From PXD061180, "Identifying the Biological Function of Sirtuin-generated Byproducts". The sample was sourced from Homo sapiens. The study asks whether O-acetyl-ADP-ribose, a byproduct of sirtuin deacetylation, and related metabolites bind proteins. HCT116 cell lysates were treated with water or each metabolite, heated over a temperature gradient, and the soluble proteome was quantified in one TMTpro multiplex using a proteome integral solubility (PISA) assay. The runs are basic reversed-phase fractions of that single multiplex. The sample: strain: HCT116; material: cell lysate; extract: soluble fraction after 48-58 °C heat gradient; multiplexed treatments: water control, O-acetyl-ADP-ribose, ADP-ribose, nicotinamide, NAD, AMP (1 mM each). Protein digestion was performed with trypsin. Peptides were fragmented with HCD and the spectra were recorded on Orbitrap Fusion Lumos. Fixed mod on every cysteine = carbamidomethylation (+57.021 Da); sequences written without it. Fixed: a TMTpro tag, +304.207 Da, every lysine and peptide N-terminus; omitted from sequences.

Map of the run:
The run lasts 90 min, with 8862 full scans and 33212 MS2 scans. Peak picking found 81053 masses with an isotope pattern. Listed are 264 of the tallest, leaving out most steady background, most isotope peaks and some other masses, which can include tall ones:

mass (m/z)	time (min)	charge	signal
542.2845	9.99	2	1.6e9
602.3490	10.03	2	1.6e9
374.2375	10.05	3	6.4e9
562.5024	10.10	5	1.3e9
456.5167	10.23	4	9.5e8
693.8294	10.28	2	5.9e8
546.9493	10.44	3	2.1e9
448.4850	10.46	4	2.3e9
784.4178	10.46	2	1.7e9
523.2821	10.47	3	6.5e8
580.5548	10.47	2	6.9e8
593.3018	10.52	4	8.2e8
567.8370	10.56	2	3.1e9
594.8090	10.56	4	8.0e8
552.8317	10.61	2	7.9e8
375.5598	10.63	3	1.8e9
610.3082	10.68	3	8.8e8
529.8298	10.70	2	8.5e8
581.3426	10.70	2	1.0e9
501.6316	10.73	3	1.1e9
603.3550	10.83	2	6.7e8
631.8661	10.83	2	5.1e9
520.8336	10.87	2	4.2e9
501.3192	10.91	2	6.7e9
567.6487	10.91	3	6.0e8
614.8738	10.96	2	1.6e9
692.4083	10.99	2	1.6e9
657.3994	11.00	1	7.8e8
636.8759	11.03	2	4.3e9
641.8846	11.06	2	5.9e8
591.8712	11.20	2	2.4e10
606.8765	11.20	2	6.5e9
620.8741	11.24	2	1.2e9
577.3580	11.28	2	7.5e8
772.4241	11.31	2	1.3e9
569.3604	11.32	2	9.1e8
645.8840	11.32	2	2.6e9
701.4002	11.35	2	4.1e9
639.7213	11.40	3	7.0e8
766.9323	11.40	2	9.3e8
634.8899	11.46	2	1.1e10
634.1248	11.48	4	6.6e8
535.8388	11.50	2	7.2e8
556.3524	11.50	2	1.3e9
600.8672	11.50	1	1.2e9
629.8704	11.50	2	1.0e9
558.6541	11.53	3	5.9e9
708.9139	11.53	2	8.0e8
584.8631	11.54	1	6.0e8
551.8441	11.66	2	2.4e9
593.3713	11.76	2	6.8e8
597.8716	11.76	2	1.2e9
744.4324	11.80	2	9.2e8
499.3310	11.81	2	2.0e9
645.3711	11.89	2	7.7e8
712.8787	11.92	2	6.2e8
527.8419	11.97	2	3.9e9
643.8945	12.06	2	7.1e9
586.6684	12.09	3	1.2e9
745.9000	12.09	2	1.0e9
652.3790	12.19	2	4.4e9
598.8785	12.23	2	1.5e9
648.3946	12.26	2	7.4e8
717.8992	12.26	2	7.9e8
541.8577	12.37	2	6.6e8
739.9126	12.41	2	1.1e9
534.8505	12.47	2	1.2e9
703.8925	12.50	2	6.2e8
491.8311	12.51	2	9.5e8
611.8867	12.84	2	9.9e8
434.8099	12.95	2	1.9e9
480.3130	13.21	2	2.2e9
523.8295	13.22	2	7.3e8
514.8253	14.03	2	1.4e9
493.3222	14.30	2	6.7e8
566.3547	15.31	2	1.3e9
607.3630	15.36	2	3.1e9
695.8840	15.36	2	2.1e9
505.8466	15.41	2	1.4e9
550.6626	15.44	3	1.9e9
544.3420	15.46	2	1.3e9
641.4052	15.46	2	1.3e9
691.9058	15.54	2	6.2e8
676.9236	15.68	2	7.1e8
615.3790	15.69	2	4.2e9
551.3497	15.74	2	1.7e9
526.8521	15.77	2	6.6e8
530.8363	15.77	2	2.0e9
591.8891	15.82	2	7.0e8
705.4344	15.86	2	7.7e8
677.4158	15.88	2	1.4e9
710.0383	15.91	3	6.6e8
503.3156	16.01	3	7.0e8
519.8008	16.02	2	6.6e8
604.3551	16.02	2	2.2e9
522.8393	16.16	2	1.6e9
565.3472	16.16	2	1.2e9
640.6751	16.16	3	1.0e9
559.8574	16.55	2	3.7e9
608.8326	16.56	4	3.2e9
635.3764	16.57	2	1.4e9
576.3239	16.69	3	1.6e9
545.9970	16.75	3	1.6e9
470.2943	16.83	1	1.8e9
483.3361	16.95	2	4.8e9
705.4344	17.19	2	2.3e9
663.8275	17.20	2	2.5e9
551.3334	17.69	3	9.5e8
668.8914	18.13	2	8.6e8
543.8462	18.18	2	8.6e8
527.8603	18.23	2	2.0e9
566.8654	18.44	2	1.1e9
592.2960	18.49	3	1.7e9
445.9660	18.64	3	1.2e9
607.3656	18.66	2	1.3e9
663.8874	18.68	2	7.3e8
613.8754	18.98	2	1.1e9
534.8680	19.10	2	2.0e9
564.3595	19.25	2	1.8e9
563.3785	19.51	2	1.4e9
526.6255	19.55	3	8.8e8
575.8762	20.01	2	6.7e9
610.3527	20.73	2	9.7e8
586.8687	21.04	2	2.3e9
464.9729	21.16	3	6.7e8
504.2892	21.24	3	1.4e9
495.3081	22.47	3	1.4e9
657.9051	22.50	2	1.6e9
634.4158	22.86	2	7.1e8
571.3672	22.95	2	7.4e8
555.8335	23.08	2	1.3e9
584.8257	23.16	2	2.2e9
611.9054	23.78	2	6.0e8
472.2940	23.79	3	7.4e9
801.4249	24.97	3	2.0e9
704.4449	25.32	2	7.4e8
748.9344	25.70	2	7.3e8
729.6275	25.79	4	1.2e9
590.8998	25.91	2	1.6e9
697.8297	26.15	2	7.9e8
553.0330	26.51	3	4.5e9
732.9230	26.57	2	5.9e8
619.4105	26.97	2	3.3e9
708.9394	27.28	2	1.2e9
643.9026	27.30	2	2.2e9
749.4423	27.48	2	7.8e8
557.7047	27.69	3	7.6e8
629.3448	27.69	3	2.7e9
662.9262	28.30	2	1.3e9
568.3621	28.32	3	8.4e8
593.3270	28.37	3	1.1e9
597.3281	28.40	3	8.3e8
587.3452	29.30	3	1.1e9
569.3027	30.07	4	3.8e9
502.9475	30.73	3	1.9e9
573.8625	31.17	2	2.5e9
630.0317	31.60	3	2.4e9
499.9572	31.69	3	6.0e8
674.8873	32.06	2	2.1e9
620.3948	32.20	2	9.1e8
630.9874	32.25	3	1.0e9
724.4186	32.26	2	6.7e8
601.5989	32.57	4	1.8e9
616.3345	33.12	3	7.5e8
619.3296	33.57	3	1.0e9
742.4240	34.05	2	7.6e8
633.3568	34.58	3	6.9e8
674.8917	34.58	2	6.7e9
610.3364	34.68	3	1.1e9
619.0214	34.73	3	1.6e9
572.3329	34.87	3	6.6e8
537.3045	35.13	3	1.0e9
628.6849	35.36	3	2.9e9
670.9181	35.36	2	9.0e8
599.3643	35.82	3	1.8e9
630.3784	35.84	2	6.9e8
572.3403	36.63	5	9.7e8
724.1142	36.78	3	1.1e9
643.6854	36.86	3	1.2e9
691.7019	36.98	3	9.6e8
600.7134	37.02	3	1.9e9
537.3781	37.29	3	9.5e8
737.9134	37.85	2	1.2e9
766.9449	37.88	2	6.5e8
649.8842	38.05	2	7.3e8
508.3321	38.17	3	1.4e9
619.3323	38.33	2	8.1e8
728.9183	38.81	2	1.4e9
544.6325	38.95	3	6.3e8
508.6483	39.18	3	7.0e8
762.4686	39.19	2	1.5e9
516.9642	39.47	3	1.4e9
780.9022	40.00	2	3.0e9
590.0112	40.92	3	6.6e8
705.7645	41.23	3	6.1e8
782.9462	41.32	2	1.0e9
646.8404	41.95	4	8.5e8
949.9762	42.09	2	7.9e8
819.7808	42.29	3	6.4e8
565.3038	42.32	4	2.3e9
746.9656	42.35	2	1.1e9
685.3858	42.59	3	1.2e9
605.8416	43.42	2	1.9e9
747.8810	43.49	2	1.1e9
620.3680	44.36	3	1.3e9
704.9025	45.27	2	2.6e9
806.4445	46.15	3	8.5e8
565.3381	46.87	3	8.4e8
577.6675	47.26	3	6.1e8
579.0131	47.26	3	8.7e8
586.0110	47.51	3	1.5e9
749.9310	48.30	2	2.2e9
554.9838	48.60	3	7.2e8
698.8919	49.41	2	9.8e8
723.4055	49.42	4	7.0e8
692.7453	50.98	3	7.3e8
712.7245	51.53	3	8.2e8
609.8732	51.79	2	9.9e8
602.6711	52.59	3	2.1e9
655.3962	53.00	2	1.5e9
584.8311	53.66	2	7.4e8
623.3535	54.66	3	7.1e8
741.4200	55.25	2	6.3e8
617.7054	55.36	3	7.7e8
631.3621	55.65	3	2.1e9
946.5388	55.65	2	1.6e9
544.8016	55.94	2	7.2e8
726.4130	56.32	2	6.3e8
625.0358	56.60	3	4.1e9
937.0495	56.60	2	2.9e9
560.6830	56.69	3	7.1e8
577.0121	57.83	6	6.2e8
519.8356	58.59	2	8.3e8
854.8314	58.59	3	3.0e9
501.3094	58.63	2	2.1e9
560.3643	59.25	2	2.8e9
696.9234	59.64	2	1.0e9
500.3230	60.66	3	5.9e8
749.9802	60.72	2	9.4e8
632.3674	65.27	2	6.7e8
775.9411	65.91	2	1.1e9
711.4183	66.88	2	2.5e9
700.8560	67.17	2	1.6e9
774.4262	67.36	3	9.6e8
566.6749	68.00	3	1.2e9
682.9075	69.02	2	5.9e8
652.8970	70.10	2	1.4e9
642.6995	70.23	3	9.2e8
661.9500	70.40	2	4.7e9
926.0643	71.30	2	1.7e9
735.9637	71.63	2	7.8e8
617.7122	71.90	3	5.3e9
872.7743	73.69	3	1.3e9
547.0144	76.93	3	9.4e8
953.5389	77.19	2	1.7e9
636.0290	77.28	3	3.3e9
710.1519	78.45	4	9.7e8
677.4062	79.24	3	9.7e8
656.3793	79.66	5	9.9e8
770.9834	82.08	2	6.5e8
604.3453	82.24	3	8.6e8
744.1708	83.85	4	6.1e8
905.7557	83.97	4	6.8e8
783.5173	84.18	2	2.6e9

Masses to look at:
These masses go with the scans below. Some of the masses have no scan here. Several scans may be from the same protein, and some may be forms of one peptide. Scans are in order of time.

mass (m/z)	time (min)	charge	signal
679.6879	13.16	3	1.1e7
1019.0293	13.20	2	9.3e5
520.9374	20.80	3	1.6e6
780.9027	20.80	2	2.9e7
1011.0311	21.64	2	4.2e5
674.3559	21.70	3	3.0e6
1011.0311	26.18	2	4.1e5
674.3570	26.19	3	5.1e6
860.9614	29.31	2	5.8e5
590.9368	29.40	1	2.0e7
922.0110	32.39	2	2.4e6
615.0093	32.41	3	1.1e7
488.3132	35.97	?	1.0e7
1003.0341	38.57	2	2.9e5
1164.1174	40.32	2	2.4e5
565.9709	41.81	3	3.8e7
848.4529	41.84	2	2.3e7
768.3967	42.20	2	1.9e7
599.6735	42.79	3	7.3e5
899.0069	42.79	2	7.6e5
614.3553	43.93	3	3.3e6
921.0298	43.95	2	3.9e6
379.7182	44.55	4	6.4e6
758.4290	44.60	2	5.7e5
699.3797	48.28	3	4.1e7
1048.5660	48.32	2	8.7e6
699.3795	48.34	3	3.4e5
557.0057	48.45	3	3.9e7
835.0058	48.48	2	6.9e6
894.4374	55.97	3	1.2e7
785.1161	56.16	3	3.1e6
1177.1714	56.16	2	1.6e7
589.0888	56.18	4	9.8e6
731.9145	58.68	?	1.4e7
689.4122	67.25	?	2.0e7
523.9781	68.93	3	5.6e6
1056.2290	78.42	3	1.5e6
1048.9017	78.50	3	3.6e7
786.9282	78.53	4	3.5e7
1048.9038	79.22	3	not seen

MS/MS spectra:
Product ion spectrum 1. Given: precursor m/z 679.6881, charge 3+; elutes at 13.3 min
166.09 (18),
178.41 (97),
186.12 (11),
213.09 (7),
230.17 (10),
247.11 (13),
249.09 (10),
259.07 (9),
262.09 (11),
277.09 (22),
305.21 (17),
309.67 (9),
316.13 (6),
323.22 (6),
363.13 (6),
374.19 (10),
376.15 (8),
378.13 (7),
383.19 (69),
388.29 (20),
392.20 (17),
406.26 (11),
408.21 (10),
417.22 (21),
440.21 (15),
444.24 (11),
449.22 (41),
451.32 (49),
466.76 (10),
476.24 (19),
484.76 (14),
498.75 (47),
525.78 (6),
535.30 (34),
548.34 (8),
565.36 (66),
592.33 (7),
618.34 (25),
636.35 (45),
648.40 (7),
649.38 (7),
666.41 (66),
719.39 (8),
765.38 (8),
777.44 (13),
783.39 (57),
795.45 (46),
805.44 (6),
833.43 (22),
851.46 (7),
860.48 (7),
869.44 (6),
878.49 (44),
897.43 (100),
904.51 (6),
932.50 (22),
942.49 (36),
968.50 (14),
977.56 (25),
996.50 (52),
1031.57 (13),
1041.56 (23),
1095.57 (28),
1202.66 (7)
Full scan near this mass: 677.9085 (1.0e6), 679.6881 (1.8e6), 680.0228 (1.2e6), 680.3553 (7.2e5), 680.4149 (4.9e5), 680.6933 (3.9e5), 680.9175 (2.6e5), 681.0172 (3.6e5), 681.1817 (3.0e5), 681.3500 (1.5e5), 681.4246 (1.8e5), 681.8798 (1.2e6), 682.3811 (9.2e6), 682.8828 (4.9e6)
Putative peptide: TETM[Oxidation]NVVM[Oxidation]ETNK - confident
Source protein: Nucleoprotein TPR (TPR, P12270)
Peak annotations:
ion	m/z
internal-VM[Oxidation]	247.11
internal-TM[Oxidation]	249.09
internal-M[Oxidation]E-H2O	259.07
internal-M[Oxidation]N	262.09
internal-M[Oxidation]E	277.09
cleaved tag	305.21
internal-TM[Oxidation]N	363.13
internal-VM[Oxidation]E	376.15
internal-ETM[Oxidation]	378.13
b1	406.26
y1	451.32
b2	535.30
y2-NH3	548.34
y2	565.36
b3-H2O	618.34
b3	636.35
y3-H2O	648.40
y3-NH3	649.38
y3	666.41
b4-CH4SO	719.39
b4-H2O	765.38
y4-H2O	777.44
b4	783.39
y4	795.45
b5-CH4SO	833.43
a5	869.44
y5-CH4SO	878.49
b5	897.43
b6-CH4SO	932.50
y5	942.49
a6	968.50
y6-CH4SO	977.56
b6	996.50
b7-CH4SO	1031.57
y6	1041.56
b7	1095.57

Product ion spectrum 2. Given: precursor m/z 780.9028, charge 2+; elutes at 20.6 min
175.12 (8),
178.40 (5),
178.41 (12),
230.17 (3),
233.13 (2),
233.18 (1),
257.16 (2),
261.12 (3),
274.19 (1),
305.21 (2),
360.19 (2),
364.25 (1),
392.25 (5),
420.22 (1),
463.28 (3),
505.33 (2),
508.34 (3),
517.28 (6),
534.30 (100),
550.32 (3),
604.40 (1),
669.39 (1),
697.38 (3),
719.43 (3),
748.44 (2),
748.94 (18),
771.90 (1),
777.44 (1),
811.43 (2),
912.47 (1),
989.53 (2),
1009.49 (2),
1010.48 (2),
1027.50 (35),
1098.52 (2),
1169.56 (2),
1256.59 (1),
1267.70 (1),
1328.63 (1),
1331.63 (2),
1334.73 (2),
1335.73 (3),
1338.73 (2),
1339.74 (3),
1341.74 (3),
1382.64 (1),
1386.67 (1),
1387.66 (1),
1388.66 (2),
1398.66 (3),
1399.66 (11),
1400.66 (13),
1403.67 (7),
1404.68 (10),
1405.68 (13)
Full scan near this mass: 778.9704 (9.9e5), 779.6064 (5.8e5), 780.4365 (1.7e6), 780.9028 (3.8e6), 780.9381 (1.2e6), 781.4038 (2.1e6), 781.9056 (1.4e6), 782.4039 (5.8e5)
Putative peptide: SASFNTDPYVR - confident
Source protein: Protein argonaute-2 (AGO2, Q9UKV8)
Peak annotations:
ion	m/z
y1	175.12
internal-PY-CO	233.13
y2-NH3	257.16
internal-PY	261.12
y2	274.19
cleaved tag	305.21
internal-PYV	360.19
a1	364.25
b1	392.25
y3-NH3	420.22
b2	463.28
y4-NH3	517.28
y4	534.30
b3	550.32
a4	669.39
b4	697.38
precursor-H2O++	771.90
b5	811.43
b6	912.47
b7-H2O	1009.49
b7-NH3	1010.48
b7	1027.50
y9	1098.52
y10	1169.56

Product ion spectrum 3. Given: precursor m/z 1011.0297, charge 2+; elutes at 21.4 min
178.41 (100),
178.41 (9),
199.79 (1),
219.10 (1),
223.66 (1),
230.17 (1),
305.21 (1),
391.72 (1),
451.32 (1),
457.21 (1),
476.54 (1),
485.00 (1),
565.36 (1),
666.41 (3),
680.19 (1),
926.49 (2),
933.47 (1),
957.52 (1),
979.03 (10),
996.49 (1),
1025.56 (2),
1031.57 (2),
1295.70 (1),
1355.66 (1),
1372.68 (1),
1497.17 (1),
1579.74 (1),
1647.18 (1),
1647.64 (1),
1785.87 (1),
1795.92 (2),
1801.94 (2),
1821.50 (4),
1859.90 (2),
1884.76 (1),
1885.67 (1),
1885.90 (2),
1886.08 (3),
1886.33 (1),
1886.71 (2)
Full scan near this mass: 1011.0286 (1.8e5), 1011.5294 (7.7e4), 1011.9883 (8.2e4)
Compared with scan 1, this peptide measures about 16.00 Da lighter. Recurring here: that scan's b6, y1, y2 and y3. Shifted by that mass: scan 1's y5 to 926.49, y6 to 1025.56.
Putative peptide: TETM[Oxidation]NVVMETNK - probable
Source protein: Nucleoprotein TPR (TPR, P12270)
Peak annotations:
ion	m/z
cleaved tag	305.21
y1	451.32
y2	565.36
y3	666.41
y5	926.49
precursor-CH4SO++	979.03
b6	996.49
y6	1025.56
b7-CH4SO	1031.57
b9	1355.66

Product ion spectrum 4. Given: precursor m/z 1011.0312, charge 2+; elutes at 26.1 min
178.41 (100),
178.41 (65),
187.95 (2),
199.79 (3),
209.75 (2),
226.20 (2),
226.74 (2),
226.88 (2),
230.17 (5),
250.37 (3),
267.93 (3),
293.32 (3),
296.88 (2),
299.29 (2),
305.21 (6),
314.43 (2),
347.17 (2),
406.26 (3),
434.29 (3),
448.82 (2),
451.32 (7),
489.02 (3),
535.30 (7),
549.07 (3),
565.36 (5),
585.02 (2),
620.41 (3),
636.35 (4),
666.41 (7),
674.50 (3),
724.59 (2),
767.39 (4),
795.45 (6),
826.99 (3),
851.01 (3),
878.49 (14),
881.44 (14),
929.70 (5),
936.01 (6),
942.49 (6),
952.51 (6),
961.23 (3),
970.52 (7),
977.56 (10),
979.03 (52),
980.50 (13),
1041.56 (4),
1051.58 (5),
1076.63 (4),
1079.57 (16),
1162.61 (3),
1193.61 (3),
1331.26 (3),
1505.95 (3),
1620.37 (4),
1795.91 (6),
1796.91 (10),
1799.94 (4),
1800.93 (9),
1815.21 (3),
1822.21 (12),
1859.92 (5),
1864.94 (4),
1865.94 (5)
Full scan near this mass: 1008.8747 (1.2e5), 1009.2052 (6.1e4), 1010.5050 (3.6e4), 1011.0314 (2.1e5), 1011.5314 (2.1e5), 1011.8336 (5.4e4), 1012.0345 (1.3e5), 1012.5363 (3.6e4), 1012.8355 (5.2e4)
Same precursor as scan 3, but 5 min later. A modification may sit on another residue here, which would move the fragments between the two sites. The peaks in common include scan 3's y1, y2 and y3.
Putative peptide: TETMNVVM[Oxidation]ETNK - confident
Source protein: Nucleoprotein TPR (TPR, P12270)
Peak annotations:
ion	m/z
cleaved tag	305.21
b1	406.26
y1-NH3	434.29
y1	451.32
b2	535.30
y2	565.36
b3	636.35
y3	666.41
b4	767.39
y4	795.45
y5-CH4SO	878.49
b5	881.44
y5	942.49
a6	952.51
y6-CH4SO	977.56
precursor-CH4SO++	979.03
b6	980.50
y6	1041.56
a7	1051.58
y7-CH4SO	1076.63
b7	1079.57
b8-CH4SO	1162.61

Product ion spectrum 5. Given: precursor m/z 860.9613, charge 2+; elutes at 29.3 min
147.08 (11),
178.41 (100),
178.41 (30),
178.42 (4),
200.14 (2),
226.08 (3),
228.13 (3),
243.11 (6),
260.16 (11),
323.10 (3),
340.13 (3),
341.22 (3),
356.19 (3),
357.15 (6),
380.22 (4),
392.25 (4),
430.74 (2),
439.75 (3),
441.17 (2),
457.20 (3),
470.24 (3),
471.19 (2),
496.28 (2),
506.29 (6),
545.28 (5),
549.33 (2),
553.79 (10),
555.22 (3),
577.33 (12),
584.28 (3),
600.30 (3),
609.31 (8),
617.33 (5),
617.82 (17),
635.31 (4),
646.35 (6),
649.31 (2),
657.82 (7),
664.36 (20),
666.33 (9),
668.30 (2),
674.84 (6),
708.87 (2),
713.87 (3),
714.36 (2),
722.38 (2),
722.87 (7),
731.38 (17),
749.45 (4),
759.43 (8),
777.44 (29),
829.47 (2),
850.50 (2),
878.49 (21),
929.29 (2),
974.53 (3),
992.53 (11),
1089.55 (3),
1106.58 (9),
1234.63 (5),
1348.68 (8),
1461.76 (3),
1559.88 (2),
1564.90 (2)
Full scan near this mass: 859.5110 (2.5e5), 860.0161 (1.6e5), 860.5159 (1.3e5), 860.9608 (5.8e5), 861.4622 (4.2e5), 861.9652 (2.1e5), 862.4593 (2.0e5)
Putative peptide: SNASLTNNQNLIQ - confident
Source protein: Nucleoprotein TPR (TPR, P12270)
Peak annotations:
ion	m/z
y1	147.08
y2	260.16
internal-NLI	341.22
internal-QNL	356.19
internal-NNQ	357.15
b1	392.25
internal-NQNL	470.24
internal-NNQN	471.19
b2	506.29
a3	549.33
b3	577.33
b4-H2O	646.35
b4	664.36
a5	749.45
b5-H2O	759.43
b5	777.44
a6	850.50
b6	878.49
b7-H2O	974.53
b7	992.53
b8-NH3	1089.55
b8	1106.58
b9	1234.63
b10	1348.68
b11	1461.76

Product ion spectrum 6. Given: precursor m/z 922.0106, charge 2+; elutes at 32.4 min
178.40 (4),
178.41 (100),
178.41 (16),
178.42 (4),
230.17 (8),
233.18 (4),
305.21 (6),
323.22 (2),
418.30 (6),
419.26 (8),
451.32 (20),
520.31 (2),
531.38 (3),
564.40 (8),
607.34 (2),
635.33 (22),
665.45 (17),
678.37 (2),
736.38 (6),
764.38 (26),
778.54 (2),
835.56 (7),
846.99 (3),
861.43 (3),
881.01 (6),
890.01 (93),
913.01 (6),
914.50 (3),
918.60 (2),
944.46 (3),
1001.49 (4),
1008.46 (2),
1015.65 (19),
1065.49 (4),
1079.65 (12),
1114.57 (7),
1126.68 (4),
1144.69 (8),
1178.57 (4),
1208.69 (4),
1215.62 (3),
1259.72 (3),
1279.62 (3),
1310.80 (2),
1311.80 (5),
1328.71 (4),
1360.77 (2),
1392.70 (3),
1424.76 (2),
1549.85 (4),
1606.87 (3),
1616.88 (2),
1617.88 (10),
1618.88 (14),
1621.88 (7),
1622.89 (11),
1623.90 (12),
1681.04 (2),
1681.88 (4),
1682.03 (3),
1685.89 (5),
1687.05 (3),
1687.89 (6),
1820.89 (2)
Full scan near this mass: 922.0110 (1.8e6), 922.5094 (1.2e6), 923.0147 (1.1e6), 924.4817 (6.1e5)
Putative peptide: NTDEPM[Oxidation]GITLK - confident
Source protein: Peripheral plasma membrane protein CASK (CASK, O14936)
Peak annotations:
ion	m/z
cleaved tag	305.21
b1	419.26
y1	451.32
b2	520.31
y2	564.40
a3	607.34
b3	635.33
y3	665.45
a4	736.38
b4	764.38
y4	778.54
y5	835.56
b5	861.43
precursor-CH4SO++	890.01
precursor-H2O++	913.01
y6-CH4SO	918.60
b6-CH4SO	944.46
b7-CH4SO	1001.49
b6	1008.46
y7-CH4SO	1015.65
b7	1065.49
y7	1079.65
b8-CH4SO	1114.57
y8-CH4SO	1144.69
b8	1178.57
y8	1208.69
b9-CH4SO	1215.62
y9-CH4SO	1259.72
b9	1279.62
b10-CH4SO	1328.71
y10-CH4SO	1360.77
b10	1392.70
y10	1424.76

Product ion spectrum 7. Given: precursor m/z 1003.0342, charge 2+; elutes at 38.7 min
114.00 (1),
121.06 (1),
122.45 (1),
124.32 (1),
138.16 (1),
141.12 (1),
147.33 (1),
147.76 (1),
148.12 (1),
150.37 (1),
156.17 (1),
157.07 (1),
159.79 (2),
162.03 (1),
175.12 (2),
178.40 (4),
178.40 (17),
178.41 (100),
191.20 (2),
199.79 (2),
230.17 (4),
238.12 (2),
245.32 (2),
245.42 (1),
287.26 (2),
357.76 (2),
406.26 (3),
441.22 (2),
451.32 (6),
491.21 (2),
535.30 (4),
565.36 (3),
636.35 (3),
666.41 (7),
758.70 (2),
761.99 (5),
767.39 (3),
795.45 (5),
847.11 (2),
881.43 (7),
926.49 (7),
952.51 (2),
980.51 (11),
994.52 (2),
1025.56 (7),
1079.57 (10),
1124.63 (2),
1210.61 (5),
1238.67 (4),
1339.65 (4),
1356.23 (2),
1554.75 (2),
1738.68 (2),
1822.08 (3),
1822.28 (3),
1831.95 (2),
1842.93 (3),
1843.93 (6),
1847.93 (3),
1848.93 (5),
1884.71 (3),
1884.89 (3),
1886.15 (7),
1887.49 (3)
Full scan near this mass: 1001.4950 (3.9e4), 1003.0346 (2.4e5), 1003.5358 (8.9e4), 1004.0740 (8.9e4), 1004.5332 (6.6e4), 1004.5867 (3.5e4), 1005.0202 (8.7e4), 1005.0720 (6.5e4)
Against scan 3, this peptide measures about 15.99 Da lighter. The peaks in common include scan 3's y1, y2, y3, y5 and y6. Moved by the same mass: scan 3's b6 to 980.51, b9 to 1339.65.
Putative peptide: TETMNVVMETNK - confident
Source protein: Nucleoprotein TPR (TPR, P12270)
Peak annotations:
ion	m/z
b1	406.26
y1	451.32
b2	535.30
y2	565.36
b3	636.35
y3	666.41
b4	767.39
y4	795.45
b5	881.43
y5	926.49
a6	952.51
b6	980.51
precursor-NH3++	994.52
y6	1025.56
b7	1079.57
y7	1124.63
b8	1210.61
y8	1238.67
b9	1339.65
b11	1554.75

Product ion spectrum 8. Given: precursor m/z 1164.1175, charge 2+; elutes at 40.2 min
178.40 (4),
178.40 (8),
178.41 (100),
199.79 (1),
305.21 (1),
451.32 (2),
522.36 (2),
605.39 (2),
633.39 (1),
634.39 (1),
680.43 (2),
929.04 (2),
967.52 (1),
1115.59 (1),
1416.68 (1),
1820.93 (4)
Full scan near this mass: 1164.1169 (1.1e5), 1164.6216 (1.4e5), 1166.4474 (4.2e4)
Putative peptide: ASGIYGNFGQANYSAAK - probable
Source protein: Peroxisomal multifunctional enzyme type 2 (HSD17B4, P51659)
Peak annotations:
ion	m/z
cleaved tag	305.21
y1	451.32
y2	522.36
a4	605.39
b4	633.39
y4	680.43
b7	967.52

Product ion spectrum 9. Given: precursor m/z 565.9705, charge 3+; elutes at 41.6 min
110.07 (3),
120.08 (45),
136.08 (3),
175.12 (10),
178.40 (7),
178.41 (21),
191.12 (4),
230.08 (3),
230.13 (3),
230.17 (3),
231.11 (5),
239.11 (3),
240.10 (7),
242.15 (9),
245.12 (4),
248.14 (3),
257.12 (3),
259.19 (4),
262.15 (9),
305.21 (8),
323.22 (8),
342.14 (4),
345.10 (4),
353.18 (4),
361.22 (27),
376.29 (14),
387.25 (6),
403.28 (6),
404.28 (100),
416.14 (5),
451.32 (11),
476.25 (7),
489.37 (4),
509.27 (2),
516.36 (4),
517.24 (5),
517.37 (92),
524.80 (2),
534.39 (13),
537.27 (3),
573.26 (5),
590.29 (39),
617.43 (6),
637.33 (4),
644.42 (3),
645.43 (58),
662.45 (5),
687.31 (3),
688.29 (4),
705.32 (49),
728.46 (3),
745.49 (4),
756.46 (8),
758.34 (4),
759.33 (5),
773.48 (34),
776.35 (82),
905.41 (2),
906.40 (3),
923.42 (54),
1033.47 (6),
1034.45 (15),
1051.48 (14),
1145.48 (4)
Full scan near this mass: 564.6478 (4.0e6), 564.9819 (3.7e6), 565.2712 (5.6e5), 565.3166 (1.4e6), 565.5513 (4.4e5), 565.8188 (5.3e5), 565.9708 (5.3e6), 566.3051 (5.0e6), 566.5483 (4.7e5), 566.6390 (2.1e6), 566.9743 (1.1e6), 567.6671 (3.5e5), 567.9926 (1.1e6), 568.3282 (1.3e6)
Putative peptide: VLQQFADNDVSR - confident
Source protein: Peroxisomal multifunctional enzyme type 2 (HSD17B4, P51659)
Peak annotations:
ion	m/z
immonium F	120.08
y1	175.12
internal-DN	230.08
internal-LQ	242.15
y2-NH3	245.12
internal-QQ	257.12
y2	262.15
cleaved tag	305.21
internal-DND	345.10
y3	361.22
a1	376.29
b1	404.28
internal-ADND	416.14
y4	476.25
a2	489.37
y9-H2O++	517.24
b2	517.37
y5-NH3	573.26
y5	590.29
a3	617.43
b3	645.43
y6-H2O	687.31
y6-NH3	688.29
y6	705.32
a4	745.49
b4-NH3	756.46
y7-H2O	758.34
y7-NH3	759.33
b4	773.48
y7	776.35
y8-H2O	905.41
y8-NH3	906.40
y8	923.42
y9-H2O	1033.47
y9-NH3	1034.45
y9	1051.48

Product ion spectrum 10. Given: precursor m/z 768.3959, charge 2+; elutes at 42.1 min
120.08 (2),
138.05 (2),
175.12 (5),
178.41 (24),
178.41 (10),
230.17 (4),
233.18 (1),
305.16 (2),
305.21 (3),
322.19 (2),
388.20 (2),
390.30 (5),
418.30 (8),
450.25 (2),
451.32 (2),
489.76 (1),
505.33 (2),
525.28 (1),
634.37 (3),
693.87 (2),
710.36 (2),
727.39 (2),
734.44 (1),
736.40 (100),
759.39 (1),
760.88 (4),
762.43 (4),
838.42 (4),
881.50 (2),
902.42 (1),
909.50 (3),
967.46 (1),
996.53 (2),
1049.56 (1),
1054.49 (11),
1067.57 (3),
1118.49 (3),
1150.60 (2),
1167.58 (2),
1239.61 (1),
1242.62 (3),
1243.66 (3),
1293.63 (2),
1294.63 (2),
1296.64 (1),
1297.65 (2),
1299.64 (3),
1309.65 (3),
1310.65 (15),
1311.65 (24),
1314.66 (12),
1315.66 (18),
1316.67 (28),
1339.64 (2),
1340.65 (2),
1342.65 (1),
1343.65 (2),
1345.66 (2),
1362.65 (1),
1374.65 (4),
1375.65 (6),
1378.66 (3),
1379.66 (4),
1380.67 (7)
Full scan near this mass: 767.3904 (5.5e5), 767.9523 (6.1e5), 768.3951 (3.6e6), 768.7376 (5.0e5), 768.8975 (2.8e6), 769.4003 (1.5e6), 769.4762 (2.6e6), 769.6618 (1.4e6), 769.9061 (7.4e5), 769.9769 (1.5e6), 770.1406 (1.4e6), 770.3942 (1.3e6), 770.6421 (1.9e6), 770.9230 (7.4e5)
Putative peptide: ISEQFSAM[Oxidation]FR - probable
Source protein: Tubulin beta-6 chain (TUBB6, Q9BUF5)
Peak annotations:
ion	m/z
immonium F	120.08
y1	175.12
y2-NH3	305.16
cleaved tag	305.21
y2	322.19
a1	390.30
b1	418.30
b2	505.33
b3	634.37
y6-CH4SO	710.36
a4	734.44
precursor-CH4SO++	736.40
precursor-H2O++	759.39
b4	762.43
y7-CH4SO	838.42
a5	881.50
y7	902.42
b5	909.50
y8-CH4SO	967.46
b6	996.53
b7-H2O	1049.56
y9-CH4SO	1054.49
b7	1067.57
y9	1118.49
b8-CH4SO	1150.60
b9-H2O	1343.65

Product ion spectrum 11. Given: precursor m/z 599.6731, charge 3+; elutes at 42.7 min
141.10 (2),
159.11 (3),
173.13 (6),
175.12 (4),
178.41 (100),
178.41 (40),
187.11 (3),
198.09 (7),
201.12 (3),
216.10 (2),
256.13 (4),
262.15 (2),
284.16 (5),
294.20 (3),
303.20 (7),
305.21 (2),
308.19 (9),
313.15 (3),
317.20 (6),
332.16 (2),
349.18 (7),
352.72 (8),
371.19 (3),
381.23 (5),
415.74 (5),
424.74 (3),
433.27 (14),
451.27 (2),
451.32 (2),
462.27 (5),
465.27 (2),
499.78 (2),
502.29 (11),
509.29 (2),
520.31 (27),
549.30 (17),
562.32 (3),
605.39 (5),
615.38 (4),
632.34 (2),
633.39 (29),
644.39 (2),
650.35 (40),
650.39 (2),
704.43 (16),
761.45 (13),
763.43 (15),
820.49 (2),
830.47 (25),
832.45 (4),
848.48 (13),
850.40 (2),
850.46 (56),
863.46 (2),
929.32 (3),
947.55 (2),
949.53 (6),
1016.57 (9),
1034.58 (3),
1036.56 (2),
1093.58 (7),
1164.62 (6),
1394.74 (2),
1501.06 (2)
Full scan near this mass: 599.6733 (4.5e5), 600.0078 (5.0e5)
Putative peptide: QSIAGSVSITSLSSR - confident
Source protein: Uncharacterized protein FLJ45252 (Q6ZSR9)
Peak annotations:
ion	m/z
internal-SV-CO	159.11
internal-SI-CO	173.13
y1	175.12
internal-SV	187.11
internal-AGS-H2O	198.09
internal-SI	201.12
internal-AGS	216.10
y2	262.15
cleaved tag	305.21
y3-NH3	332.16
y3	349.18
b1	433.27
y4	462.27
b2-H2O	502.29
b2	520.31
y5	549.30
a3	605.39
b3-H2O	615.38
y6-H2O	632.34
b3	633.39
y6	650.35
b4	704.43
b5	761.45
y7	763.43
a6	820.49
b6-H2O	830.47
y8-H2O	832.45
b6	848.48
y8	850.46
b7	947.55
y9	949.53
b8-H2O	1016.57
b8	1034.58
y10	1036.56
y11	1093.58
y12	1164.62

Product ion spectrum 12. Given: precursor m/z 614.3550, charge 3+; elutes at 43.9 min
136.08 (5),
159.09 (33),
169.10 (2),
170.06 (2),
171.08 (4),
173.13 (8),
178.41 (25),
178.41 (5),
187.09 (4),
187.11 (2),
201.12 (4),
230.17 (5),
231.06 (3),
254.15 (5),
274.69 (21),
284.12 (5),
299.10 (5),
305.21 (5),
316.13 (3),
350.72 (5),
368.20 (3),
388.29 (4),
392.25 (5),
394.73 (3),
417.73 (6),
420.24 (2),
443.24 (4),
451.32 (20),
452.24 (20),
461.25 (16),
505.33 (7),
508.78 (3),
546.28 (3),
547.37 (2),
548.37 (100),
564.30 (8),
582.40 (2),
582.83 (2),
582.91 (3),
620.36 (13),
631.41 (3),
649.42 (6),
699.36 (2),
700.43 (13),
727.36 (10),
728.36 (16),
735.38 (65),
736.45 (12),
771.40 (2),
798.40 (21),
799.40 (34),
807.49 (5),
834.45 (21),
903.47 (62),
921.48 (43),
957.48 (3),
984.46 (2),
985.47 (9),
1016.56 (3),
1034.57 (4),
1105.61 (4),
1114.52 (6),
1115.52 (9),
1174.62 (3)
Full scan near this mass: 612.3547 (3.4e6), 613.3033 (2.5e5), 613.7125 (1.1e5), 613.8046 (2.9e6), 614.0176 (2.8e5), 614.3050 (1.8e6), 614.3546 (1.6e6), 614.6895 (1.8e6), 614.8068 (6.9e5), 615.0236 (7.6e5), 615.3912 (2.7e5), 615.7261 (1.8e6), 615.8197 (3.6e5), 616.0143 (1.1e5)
Putative peptide: SLDDVSLASTPK - confident
Source protein: Nucleoprotein TPR (TPR, P12270)
Peak annotations:
ion	m/z
internal-VS-H2O	169.10
internal-SL-CO	173.13
internal-VS	187.11
internal-SL	201.12
internal-DD	231.06
y2++	274.69
cleaved tag	305.21
b1	392.25
y1	451.32
b2	505.33
y2	548.37
b3	620.36
y3-H2O	631.41
y3	649.42
b4	735.38
y4	736.45
y5	807.49
b5	834.45
b6-H2O	903.47
b6	921.48
b7-H2O	1016.56
b7	1034.57
b8	1105.61
b9-H2O	1174.62

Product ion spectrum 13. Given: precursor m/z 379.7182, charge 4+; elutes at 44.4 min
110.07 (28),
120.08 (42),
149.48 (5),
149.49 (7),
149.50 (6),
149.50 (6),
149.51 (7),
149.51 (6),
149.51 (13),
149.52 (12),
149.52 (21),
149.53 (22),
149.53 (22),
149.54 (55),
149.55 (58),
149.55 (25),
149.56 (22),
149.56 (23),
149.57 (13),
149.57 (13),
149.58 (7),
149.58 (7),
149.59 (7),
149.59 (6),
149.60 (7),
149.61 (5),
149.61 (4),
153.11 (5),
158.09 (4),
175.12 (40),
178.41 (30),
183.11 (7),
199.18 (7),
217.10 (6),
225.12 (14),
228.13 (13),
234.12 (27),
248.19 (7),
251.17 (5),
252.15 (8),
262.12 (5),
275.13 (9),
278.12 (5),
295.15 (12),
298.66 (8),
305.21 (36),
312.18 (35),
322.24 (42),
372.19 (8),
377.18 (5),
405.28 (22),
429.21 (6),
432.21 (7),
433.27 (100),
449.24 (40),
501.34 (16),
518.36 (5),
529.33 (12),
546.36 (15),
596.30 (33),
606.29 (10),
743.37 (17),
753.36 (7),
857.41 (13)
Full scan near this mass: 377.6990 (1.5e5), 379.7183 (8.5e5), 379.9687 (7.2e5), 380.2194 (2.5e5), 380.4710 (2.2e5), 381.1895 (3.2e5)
Putative peptide: QILNFFHHR - confident
Source protein: RAB7A-interacting MON1-CCZ1 complex subunit 1 (RIMOC1, A6NDU8)
Peak annotations:
ion	m/z
immonium H	110.07
immonium F	120.08
y1-NH3	158.09
y1	175.12
y3++	225.12
internal-LN	228.13
internal-NF-CO	234.12
internal-NF	262.12
internal-HH	275.13
y2-NH3	295.15
y4++	298.66
cleaved tag	305.21
y2	312.18
y5++	372.19
a1	405.28
y6++	429.21
y3-NH3	432.21
b1	433.27
y3	449.24
a2	518.36
b2-NH3	529.33
b2	546.36
y4	596.30
y5	743.37
y6	857.41

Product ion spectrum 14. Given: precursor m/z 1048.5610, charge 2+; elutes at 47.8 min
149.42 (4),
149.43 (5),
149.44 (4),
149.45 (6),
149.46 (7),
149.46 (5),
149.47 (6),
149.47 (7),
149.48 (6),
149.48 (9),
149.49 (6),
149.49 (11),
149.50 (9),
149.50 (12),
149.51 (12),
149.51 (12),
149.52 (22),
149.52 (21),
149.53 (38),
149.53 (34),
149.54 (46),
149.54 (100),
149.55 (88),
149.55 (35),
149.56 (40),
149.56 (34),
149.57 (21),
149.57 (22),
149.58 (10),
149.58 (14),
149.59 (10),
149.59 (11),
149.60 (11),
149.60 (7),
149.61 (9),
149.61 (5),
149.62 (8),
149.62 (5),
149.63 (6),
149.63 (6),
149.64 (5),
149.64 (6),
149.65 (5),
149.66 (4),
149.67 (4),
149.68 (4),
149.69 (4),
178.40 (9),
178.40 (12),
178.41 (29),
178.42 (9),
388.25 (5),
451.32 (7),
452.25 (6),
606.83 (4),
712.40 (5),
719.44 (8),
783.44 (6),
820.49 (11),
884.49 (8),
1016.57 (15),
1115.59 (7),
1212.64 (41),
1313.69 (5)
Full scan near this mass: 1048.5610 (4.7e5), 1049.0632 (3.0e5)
Putative peptide: M[Oxidation]LFATPPSSTYEK - probable
Source protein: Regulator of microtubule dynamics protein 1 (RMDN1, Q96DB5)
Peak annotations:
ion	m/z
y1	451.32
b1	452.25
y8++	606.83
b3	712.40
b4-CH4SO	719.44
b4	783.44
b5-CH4SO	820.49
b5	884.49
precursor-CH4SO++	1016.57
y7	1115.59
y8	1212.64
y9	1313.69

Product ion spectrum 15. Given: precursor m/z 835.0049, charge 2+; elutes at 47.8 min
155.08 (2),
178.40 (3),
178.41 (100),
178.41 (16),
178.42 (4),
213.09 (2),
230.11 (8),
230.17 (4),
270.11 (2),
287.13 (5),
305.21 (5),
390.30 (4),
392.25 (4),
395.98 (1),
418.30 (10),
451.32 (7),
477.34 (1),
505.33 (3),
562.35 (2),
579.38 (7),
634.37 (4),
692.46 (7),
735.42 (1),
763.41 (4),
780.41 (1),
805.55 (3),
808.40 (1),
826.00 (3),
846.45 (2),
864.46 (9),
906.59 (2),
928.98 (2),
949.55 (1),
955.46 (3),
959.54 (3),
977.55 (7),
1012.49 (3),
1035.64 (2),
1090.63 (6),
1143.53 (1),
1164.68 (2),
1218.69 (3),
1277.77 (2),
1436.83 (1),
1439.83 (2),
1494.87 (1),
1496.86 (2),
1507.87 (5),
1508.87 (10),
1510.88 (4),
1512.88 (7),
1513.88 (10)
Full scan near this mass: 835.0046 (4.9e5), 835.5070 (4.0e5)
Putative peptide: SLEETIIQK - confident
Source protein: Golgi-specific brefeldin A-resistance guanine nucleotide exchange factor 1 (GBF1, Q92538)
Peak annotations:
ion	m/z
cleaved tag	305.21
b1	392.25
y1	451.32
a2	477.34
b2	505.33
y2-NH3	562.35
y2	579.38
b3	634.37
y3	692.46
a4	735.42
b4	763.41
y4	805.55
precursor-H2O++	826.00
b5-H2O	846.45
b5	864.46
y5	906.59
a6	949.55
b6-H2O	959.54
b6	977.55
y6	1035.64
b7	1090.63
y7	1164.68
b8	1218.69
y8	1277.77

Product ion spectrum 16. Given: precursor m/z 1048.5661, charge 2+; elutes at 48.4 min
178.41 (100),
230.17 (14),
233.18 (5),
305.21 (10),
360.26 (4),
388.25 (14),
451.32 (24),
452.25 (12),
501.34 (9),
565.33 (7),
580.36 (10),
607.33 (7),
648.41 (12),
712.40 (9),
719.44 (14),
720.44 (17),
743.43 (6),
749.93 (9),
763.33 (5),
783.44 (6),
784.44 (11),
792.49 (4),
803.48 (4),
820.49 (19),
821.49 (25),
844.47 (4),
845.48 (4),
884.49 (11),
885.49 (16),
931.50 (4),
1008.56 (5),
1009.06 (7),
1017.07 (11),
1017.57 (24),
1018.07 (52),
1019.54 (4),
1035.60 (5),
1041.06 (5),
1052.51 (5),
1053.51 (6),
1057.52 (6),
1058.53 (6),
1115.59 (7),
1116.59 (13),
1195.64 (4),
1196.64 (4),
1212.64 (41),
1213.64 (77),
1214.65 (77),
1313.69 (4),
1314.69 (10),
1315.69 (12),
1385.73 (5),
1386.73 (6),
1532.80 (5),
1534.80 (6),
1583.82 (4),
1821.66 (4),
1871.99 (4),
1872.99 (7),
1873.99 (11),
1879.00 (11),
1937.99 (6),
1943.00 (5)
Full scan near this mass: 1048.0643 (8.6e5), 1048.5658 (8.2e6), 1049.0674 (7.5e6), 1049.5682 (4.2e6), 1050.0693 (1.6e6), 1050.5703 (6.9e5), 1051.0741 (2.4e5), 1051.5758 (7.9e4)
Same precursor as scan 14. Shared peaks include that scan's b1, b3, b4, b5, y1, y7, y8 and y9.
Putative peptide: M[Oxidation]LFATPPSSTYEK - confident
Source protein: Regulator of microtubule dynamics protein 1 (RMDN1, Q96DB5)
Peak annotations:
ion	m/z
cleaved tag	305.21
y1	451.32
b1	452.25
b2-CH4SO	501.34
b2	565.33
y2	580.36
b3-CH4SO	648.41
b3	712.40
b4-CH4SO	719.44
y3	743.43
b4	783.44
b5-CH4SO	820.49
y4	844.47
b5	884.49
y5	931.50
y7	1115.59
y8	1212.64
y9	1313.69

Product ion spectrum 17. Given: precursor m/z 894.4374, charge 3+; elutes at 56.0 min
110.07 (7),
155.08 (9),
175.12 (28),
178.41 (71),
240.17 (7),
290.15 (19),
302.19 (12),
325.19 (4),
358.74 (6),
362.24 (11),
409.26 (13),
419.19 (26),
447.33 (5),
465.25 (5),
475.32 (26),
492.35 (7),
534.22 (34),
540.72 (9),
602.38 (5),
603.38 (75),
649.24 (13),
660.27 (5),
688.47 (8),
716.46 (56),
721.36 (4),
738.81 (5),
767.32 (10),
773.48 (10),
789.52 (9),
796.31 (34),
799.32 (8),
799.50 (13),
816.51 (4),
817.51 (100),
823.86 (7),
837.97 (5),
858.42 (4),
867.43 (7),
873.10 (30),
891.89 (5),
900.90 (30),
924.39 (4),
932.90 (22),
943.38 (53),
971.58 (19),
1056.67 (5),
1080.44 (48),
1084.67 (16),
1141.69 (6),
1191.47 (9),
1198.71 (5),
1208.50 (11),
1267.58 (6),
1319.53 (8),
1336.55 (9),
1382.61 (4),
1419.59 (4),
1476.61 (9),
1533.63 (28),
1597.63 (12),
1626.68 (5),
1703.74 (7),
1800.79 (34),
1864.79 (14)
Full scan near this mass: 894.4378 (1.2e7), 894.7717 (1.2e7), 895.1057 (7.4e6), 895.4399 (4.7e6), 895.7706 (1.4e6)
Putative peptide: GLQLTPGIGGM[Oxidation]QQHFFDDEDR - confident
Source protein: Nucleoprotein TPR (TPR, P12270)
Peak annotations:
ion	m/z
immonium H	110.07
internal-PG	155.08
y1	175.12
y2	290.15
internal-PGIG	325.19
b1	362.24
y3	419.19
a2	447.33
b2	475.32
y4	534.22
y8++	540.72
b3	603.38
y5	649.24
y10-NH3++	660.27
a4	688.47
b4	716.46
y13-CH4SO++	767.32
a5	789.52
y6	796.31
y13++	799.32
b5-H2O	799.50
b5	817.51
precursor-CH4SO+++	873.10
y16-CH4SO++	900.90
y16-NH3++	924.39
y16++	932.90
y7	943.38
b7	971.58
a8	1056.67
y8	1080.44
b8	1084.67
b9	1141.69
y9-NH3	1191.47
b10	1198.71
y9	1208.50
y10-NH3	1319.53
y10	1336.55
y11-CH4SO	1419.59
y12-CH4SO	1476.61
y13-CH4SO	1533.63
y13	1597.63
y15-CH4SO	1703.74
y16-CH4SO	1800.79
y16	1864.79

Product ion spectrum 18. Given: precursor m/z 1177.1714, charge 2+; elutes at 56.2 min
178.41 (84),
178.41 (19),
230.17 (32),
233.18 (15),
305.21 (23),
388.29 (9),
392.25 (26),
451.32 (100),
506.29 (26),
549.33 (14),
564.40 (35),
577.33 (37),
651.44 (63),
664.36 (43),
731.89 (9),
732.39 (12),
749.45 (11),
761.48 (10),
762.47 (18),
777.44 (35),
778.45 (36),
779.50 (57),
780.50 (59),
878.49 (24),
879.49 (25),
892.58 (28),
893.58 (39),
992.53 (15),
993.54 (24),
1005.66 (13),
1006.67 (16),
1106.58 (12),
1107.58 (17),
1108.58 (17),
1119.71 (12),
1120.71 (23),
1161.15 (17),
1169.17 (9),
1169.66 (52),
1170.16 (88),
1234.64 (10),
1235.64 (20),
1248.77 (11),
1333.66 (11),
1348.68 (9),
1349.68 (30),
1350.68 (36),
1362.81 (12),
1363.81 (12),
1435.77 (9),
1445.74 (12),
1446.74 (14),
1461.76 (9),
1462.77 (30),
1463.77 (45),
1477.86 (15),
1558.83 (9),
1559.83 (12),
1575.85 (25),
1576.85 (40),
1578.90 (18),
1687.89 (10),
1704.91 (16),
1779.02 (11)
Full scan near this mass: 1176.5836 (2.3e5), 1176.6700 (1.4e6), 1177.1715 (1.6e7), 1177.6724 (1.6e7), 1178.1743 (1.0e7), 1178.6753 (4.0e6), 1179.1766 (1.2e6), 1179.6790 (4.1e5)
Compared with scan 5, the neutral mass is about 632.42 Da heavier. Recurring here: that scan's b4, b5, b6, b7, b8, b9, b10 and b11. Moved by the same mass: that scan's y1 to 779.50 (y4 here), y2 to 892.58 (y5 here).
Putative peptide: SNASLTNNQNLIQSLK - confident
Source protein: Nucleoprotein TPR (TPR, P12270)
Peak annotations:
ion	m/z
cleaved tag	305.21
b1	392.25
y1	451.32
b2	506.29
a3	549.33
y2	564.40
b3	577.33
y3	651.44
b4	664.36
a5	749.45
y4-H2O	761.48
y4-NH3	762.47
b5	777.44
b5 iso1	778.45
y4	779.50
b6	878.49
b6 iso1	879.49
y5	892.58
b7	992.53
y6	1005.66
y6 iso1	1006.67
b8	1106.58
y7	1119.71
b9	1234.64
b10	1348.68
b11	1461.76

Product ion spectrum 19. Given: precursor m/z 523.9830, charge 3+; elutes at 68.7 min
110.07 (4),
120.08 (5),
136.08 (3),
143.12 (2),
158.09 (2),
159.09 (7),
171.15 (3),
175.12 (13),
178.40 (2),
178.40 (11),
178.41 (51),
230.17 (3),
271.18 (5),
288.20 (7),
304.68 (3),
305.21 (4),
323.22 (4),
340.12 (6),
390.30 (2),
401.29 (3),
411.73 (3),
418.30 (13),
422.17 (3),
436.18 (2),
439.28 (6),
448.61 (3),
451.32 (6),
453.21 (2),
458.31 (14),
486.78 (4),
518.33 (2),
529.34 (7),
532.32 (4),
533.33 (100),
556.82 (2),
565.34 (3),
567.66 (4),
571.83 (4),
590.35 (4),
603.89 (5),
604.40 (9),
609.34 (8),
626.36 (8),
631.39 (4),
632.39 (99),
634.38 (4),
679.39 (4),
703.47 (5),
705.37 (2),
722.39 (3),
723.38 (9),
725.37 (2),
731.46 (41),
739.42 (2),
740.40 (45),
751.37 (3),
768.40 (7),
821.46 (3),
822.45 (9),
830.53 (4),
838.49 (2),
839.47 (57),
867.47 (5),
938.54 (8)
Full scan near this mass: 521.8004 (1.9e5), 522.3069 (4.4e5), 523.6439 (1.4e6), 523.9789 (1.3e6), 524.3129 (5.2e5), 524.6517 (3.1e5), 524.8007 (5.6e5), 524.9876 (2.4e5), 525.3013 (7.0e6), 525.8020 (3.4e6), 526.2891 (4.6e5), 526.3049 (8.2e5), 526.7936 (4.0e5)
Putative peptide: IDVVVNN[Ammonia-loss]AGILR - likely
Source protein: Peroxisomal multifunctional enzyme type 2 (HSD17B4, P51659), if the peptide is right
Peak annotations:
ion	m/z
y1-NH3	158.09
y1	175.12
y2-NH3	271.18
y2	288.20
cleaved tag	305.21
internal-NN[Ammonia-loss]AG	340.12
a1	390.30
y3	401.29
y8-NH3++	411.73
b1	418.30
y4	458.31
y5	529.34
b2	533.33
a3	604.40
y6-NH3	609.34
y6	626.36
b3	632.39
a4	703.47
y7-NH3	723.38
b4	731.46
y7	740.40
y8-NH3	822.45
b5	830.53
y8	839.47
y9	938.54

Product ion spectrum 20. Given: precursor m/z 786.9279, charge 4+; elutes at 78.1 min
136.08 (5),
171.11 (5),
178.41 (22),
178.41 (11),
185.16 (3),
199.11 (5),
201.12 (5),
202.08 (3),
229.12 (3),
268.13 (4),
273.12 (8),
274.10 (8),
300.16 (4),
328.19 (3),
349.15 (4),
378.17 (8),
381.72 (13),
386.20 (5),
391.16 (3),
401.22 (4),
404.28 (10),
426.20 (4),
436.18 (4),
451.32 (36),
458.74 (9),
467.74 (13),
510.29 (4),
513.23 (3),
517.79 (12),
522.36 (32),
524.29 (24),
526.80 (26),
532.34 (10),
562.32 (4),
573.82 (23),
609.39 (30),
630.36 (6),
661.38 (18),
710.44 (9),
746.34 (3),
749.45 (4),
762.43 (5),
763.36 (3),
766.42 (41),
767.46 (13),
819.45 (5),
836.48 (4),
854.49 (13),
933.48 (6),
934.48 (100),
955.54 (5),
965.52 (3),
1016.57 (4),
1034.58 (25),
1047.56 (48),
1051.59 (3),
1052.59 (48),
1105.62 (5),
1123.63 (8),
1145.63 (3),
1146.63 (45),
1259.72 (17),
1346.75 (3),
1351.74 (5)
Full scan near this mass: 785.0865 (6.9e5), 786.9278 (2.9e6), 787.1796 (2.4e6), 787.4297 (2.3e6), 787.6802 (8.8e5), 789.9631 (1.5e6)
Putative peptide: VQETGDIVISNAYVDLAPTSGTSAK - confident
Source protein: Peroxisomal multifunctional enzyme type 2 (HSD17B4, P51659)
Peak annotations:
ion	m/z
immonium Y	136.08
internal-PT-CO	171.11
internal-PT	199.11
internal-IS	201.12
internal-SN	202.08
internal-DI	229.12
internal-SNA	273.12
internal-TGD	274.10
internal-DLA	300.16
internal-DIV	328.19
internal-NAY	349.15
internal-YVD	378.17
internal-ISNA	386.20
b1	404.28
internal-SNAY	436.18
y1	451.32
y8-H2O++	517.79
y2	522.36
y8++	526.80
b2	532.34
y9++	562.32
y3	609.39
b3	661.38
y4	710.44
y5-H2O	749.45
b4	762.43
y5	767.46
b5	819.45
y6-H2O	836.48
y6	854.49
b6	934.48
y7	955.54
y8-H2O	1034.58
b7	1047.56
y8	1052.59
y9-H2O	1105.62
y9	1123.63
b8	1146.63
b9	1259.72
b10	1346.75
y11	1351.74

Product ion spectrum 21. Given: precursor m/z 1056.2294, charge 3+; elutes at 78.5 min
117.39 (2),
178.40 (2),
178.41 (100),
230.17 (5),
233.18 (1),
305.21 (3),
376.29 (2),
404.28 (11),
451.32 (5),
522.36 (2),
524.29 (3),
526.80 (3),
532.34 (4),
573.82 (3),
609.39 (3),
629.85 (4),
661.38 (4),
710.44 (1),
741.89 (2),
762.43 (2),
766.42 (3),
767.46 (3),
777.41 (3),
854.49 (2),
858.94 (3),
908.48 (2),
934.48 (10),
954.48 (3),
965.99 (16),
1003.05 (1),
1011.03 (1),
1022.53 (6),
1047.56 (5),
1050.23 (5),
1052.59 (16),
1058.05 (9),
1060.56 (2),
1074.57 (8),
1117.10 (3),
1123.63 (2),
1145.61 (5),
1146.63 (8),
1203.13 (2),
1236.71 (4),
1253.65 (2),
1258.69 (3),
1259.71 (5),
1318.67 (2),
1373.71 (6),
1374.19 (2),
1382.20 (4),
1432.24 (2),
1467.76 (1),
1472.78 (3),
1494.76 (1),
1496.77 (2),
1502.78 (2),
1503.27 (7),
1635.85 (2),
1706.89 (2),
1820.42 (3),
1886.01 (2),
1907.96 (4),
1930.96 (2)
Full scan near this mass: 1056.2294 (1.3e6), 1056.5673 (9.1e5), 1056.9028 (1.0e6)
Against scan 20, this peptide measures about 21.98 Da heavier. Recurring here: scan 20's y2, y3, y4, y5, y6, y8, y8++ and y9. Moved by the same mass: that scan's y11 to 1373.71.
Putative peptide: VQETGDIVISNAYVDLAPTSGTSAK, carrying a sodium ion in place of a proton (+21.982 Da) at an undetermined site - probable
Source protein: Peroxisomal multifunctional enzyme type 2 (HSD17B4, P51659)
Peak annotations:
ion	m/z
cleaved tag	305.21
a1	376.29
b1	404.28
y1	451.32
y2	522.36
y8++	526.80
b2	532.34
y3	609.39
b3	661.38
y4	710.44
b4	762.43
y5	767.46
y6	854.49
b6	934.48
y16++	954.48
y17++	1011.03
b7	1047.56
precursor-H2O+++	1050.23
y8	1052.59
y18++	1060.56
y19++	1117.10
y9	1123.63
b8	1146.63
y21++	1203.13
y10	1236.71
y22++	1253.65
b9	1259.71
y11	1373.71
y24++	1382.20
y12	1472.78
y13	1635.85
y14	1706.89
y16	1907.96
b15	1930.96

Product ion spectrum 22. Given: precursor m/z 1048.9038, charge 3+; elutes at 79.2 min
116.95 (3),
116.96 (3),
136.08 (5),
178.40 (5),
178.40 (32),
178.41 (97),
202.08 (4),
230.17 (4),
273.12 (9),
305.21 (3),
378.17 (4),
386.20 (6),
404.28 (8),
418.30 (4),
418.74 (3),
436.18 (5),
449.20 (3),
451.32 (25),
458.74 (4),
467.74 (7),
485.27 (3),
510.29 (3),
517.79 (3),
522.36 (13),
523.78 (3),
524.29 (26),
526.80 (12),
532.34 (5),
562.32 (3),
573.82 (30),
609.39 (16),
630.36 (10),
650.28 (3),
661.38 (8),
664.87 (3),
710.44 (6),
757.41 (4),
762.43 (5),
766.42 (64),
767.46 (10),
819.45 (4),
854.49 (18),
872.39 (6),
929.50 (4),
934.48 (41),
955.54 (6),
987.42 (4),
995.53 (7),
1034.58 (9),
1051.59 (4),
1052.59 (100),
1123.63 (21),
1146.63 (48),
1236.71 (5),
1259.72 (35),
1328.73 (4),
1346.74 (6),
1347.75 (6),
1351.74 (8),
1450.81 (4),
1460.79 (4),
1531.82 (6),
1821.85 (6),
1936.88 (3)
The same neutral mass as scan 20, at another charge. The peaks in common include that scan's y5, y6, y7, y8, y8++, y9, y9++ and y11.
Putative peptide: VQETGDIVISNAYVDLAPTSGTSAK - confident
Source protein: Peroxisomal multifunctional enzyme type 2 (HSD17B4, P51659)
Peak annotations:
ion	m/z
immonium Y	136.08
internal-SN	202.08
internal-SNA	273.12
cleaved tag	305.21
internal-YVD	378.17
internal-ISNA	386.20
b1	404.28
y6-H2O++	418.74
internal-SNAY	436.18
internal-AYVD	449.20
y1	451.32
y8-H2O++	517.79
y2	522.36
y8++	526.80
b2	532.34
y9++	562.32
y3	609.39
b3	661.38
y4	710.44
b4	762.43
y5	767.46
b5	819.45
y6	854.49
b6	934.48
y7	955.54
y8-H2O	1034.58
y8	1052.59
y9	1123.63
b8	1146.63
y10	1236.71
b9	1259.72
b10-H2O	1328.73
b10	1346.74
b10 iso1	1347.75
y11	1351.74
y12	1450.81
b11	1460.79
b12	1531.82

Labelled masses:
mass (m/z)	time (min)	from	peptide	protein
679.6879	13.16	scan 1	TETM[Oxidation]NVVM[Oxidation]ETNK	TPR
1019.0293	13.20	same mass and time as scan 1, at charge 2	TETM[Oxidation]NVVM[Oxidation]ETNK	TPR
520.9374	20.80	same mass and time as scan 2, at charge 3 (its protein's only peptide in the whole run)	SASFNTDPYVR	AGO2 (rests on one peptide)
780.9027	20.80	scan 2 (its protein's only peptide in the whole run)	SASFNTDPYVR	AGO2 (rests on one peptide)
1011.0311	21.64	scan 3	TETM[Oxidation]NVVMETNK	TPR
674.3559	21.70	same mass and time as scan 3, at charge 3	TETM[Oxidation]NVVMETNK	TPR
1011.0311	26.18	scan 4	TETMNVVM[Oxidation]ETNK	TPR
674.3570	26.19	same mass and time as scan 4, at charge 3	TETMNVVM[Oxidation]ETNK	TPR
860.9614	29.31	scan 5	SNASLTNNQNLIQ	TPR
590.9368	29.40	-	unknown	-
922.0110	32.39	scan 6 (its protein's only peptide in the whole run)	NTDEPM[Oxidation]GITLK	CASK (rests on one peptide)
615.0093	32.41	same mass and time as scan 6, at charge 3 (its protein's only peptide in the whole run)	NTDEPM[Oxidation]GITLK	CASK (rests on one peptide)
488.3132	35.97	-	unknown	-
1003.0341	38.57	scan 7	TETMNVVMETNK	TPR
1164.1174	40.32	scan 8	ASGIYGNFGQANYSAAK	HSD17B4
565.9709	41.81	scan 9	VLQQFADNDVSR	HSD17B4
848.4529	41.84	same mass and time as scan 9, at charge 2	VLQQFADNDVSR	HSD17B4
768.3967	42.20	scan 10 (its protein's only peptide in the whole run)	ISEQFSAM[Oxidation]FR	TUBB6 (rests on one peptide)
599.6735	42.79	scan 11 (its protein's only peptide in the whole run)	QSIAGSVSITSLSSR	Uncharacterized protein FLJ45252 (Q6ZSR9) (rests on one peptide)
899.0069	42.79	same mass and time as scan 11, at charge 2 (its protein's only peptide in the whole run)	QSIAGSVSITSLSSR	Uncharacterized protein FLJ45252 (Q6ZSR9) (rests on one peptide)
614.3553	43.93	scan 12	SLDDVSLASTPK	TPR
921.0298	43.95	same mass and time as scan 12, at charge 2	SLDDVSLASTPK	TPR
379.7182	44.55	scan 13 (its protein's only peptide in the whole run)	QILNFFHHR	RIMOC1 (rests on one peptide)
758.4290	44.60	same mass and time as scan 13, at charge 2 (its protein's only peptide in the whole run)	QILNFFHHR	RIMOC1 (rests on one peptide)
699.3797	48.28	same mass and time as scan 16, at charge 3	M[Oxidation]LFATPPSSTYEK	RMDN1
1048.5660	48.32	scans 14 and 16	M[Oxidation]LFATPPSSTYEK	RMDN1
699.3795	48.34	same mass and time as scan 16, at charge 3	M[Oxidation]LFATPPSSTYEK	RMDN1
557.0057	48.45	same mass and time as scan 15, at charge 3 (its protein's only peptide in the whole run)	SLEETIIQK	GBF1 (rests on one peptide)
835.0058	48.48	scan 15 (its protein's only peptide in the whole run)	SLEETIIQK	GBF1 (rests on one peptide)
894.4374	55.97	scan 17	GLQLTPGIGGM[Oxidation]QQHFFDDEDR	TPR
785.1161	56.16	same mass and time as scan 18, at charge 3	SNASLTNNQNLIQSLK	TPR
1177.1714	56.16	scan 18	SNASLTNNQNLIQSLK	TPR
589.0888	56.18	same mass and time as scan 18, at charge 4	SNASLTNNQNLIQSLK	TPR
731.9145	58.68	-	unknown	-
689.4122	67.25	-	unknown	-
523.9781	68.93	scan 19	IDVVVNN[Ammonia-loss]AGILR (uncertain)	HSD17B4, if the peptide is right
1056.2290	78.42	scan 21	VQETGDIVISNAYVDLAPTSGTSAK and a sodium ion in place of a proton (+21.982 Da), position not fixed by the fragments	HSD17B4
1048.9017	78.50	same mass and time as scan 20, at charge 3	VQETGDIVISNAYVDLAPTSGTSAK	HSD17B4
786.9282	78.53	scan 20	VQETGDIVISNAYVDLAPTSGTSAK	HSD17B4
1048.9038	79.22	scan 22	VQETGDIVISNAYVDLAPTSGTSAK	HSD17B4

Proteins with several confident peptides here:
- Scans 1, 3, 4, 5, 7, 12, 17 and 18: 5 peptides of Nucleoprotein TPR (TPR, P12270). These scans cover residues 632-643, 1266-1277, 1385-1400 and 2112-2132 of its 2363 residues.
- Scans 8, 9, 20, 21 and 22: 3 peptides of Peroxisomal multifunctional enzyme type 2 (HSD17B4, P51659). These scans cover residues 152-168, 544-555 and 590-614 of its 736 residues. Scan 19 may belong here too.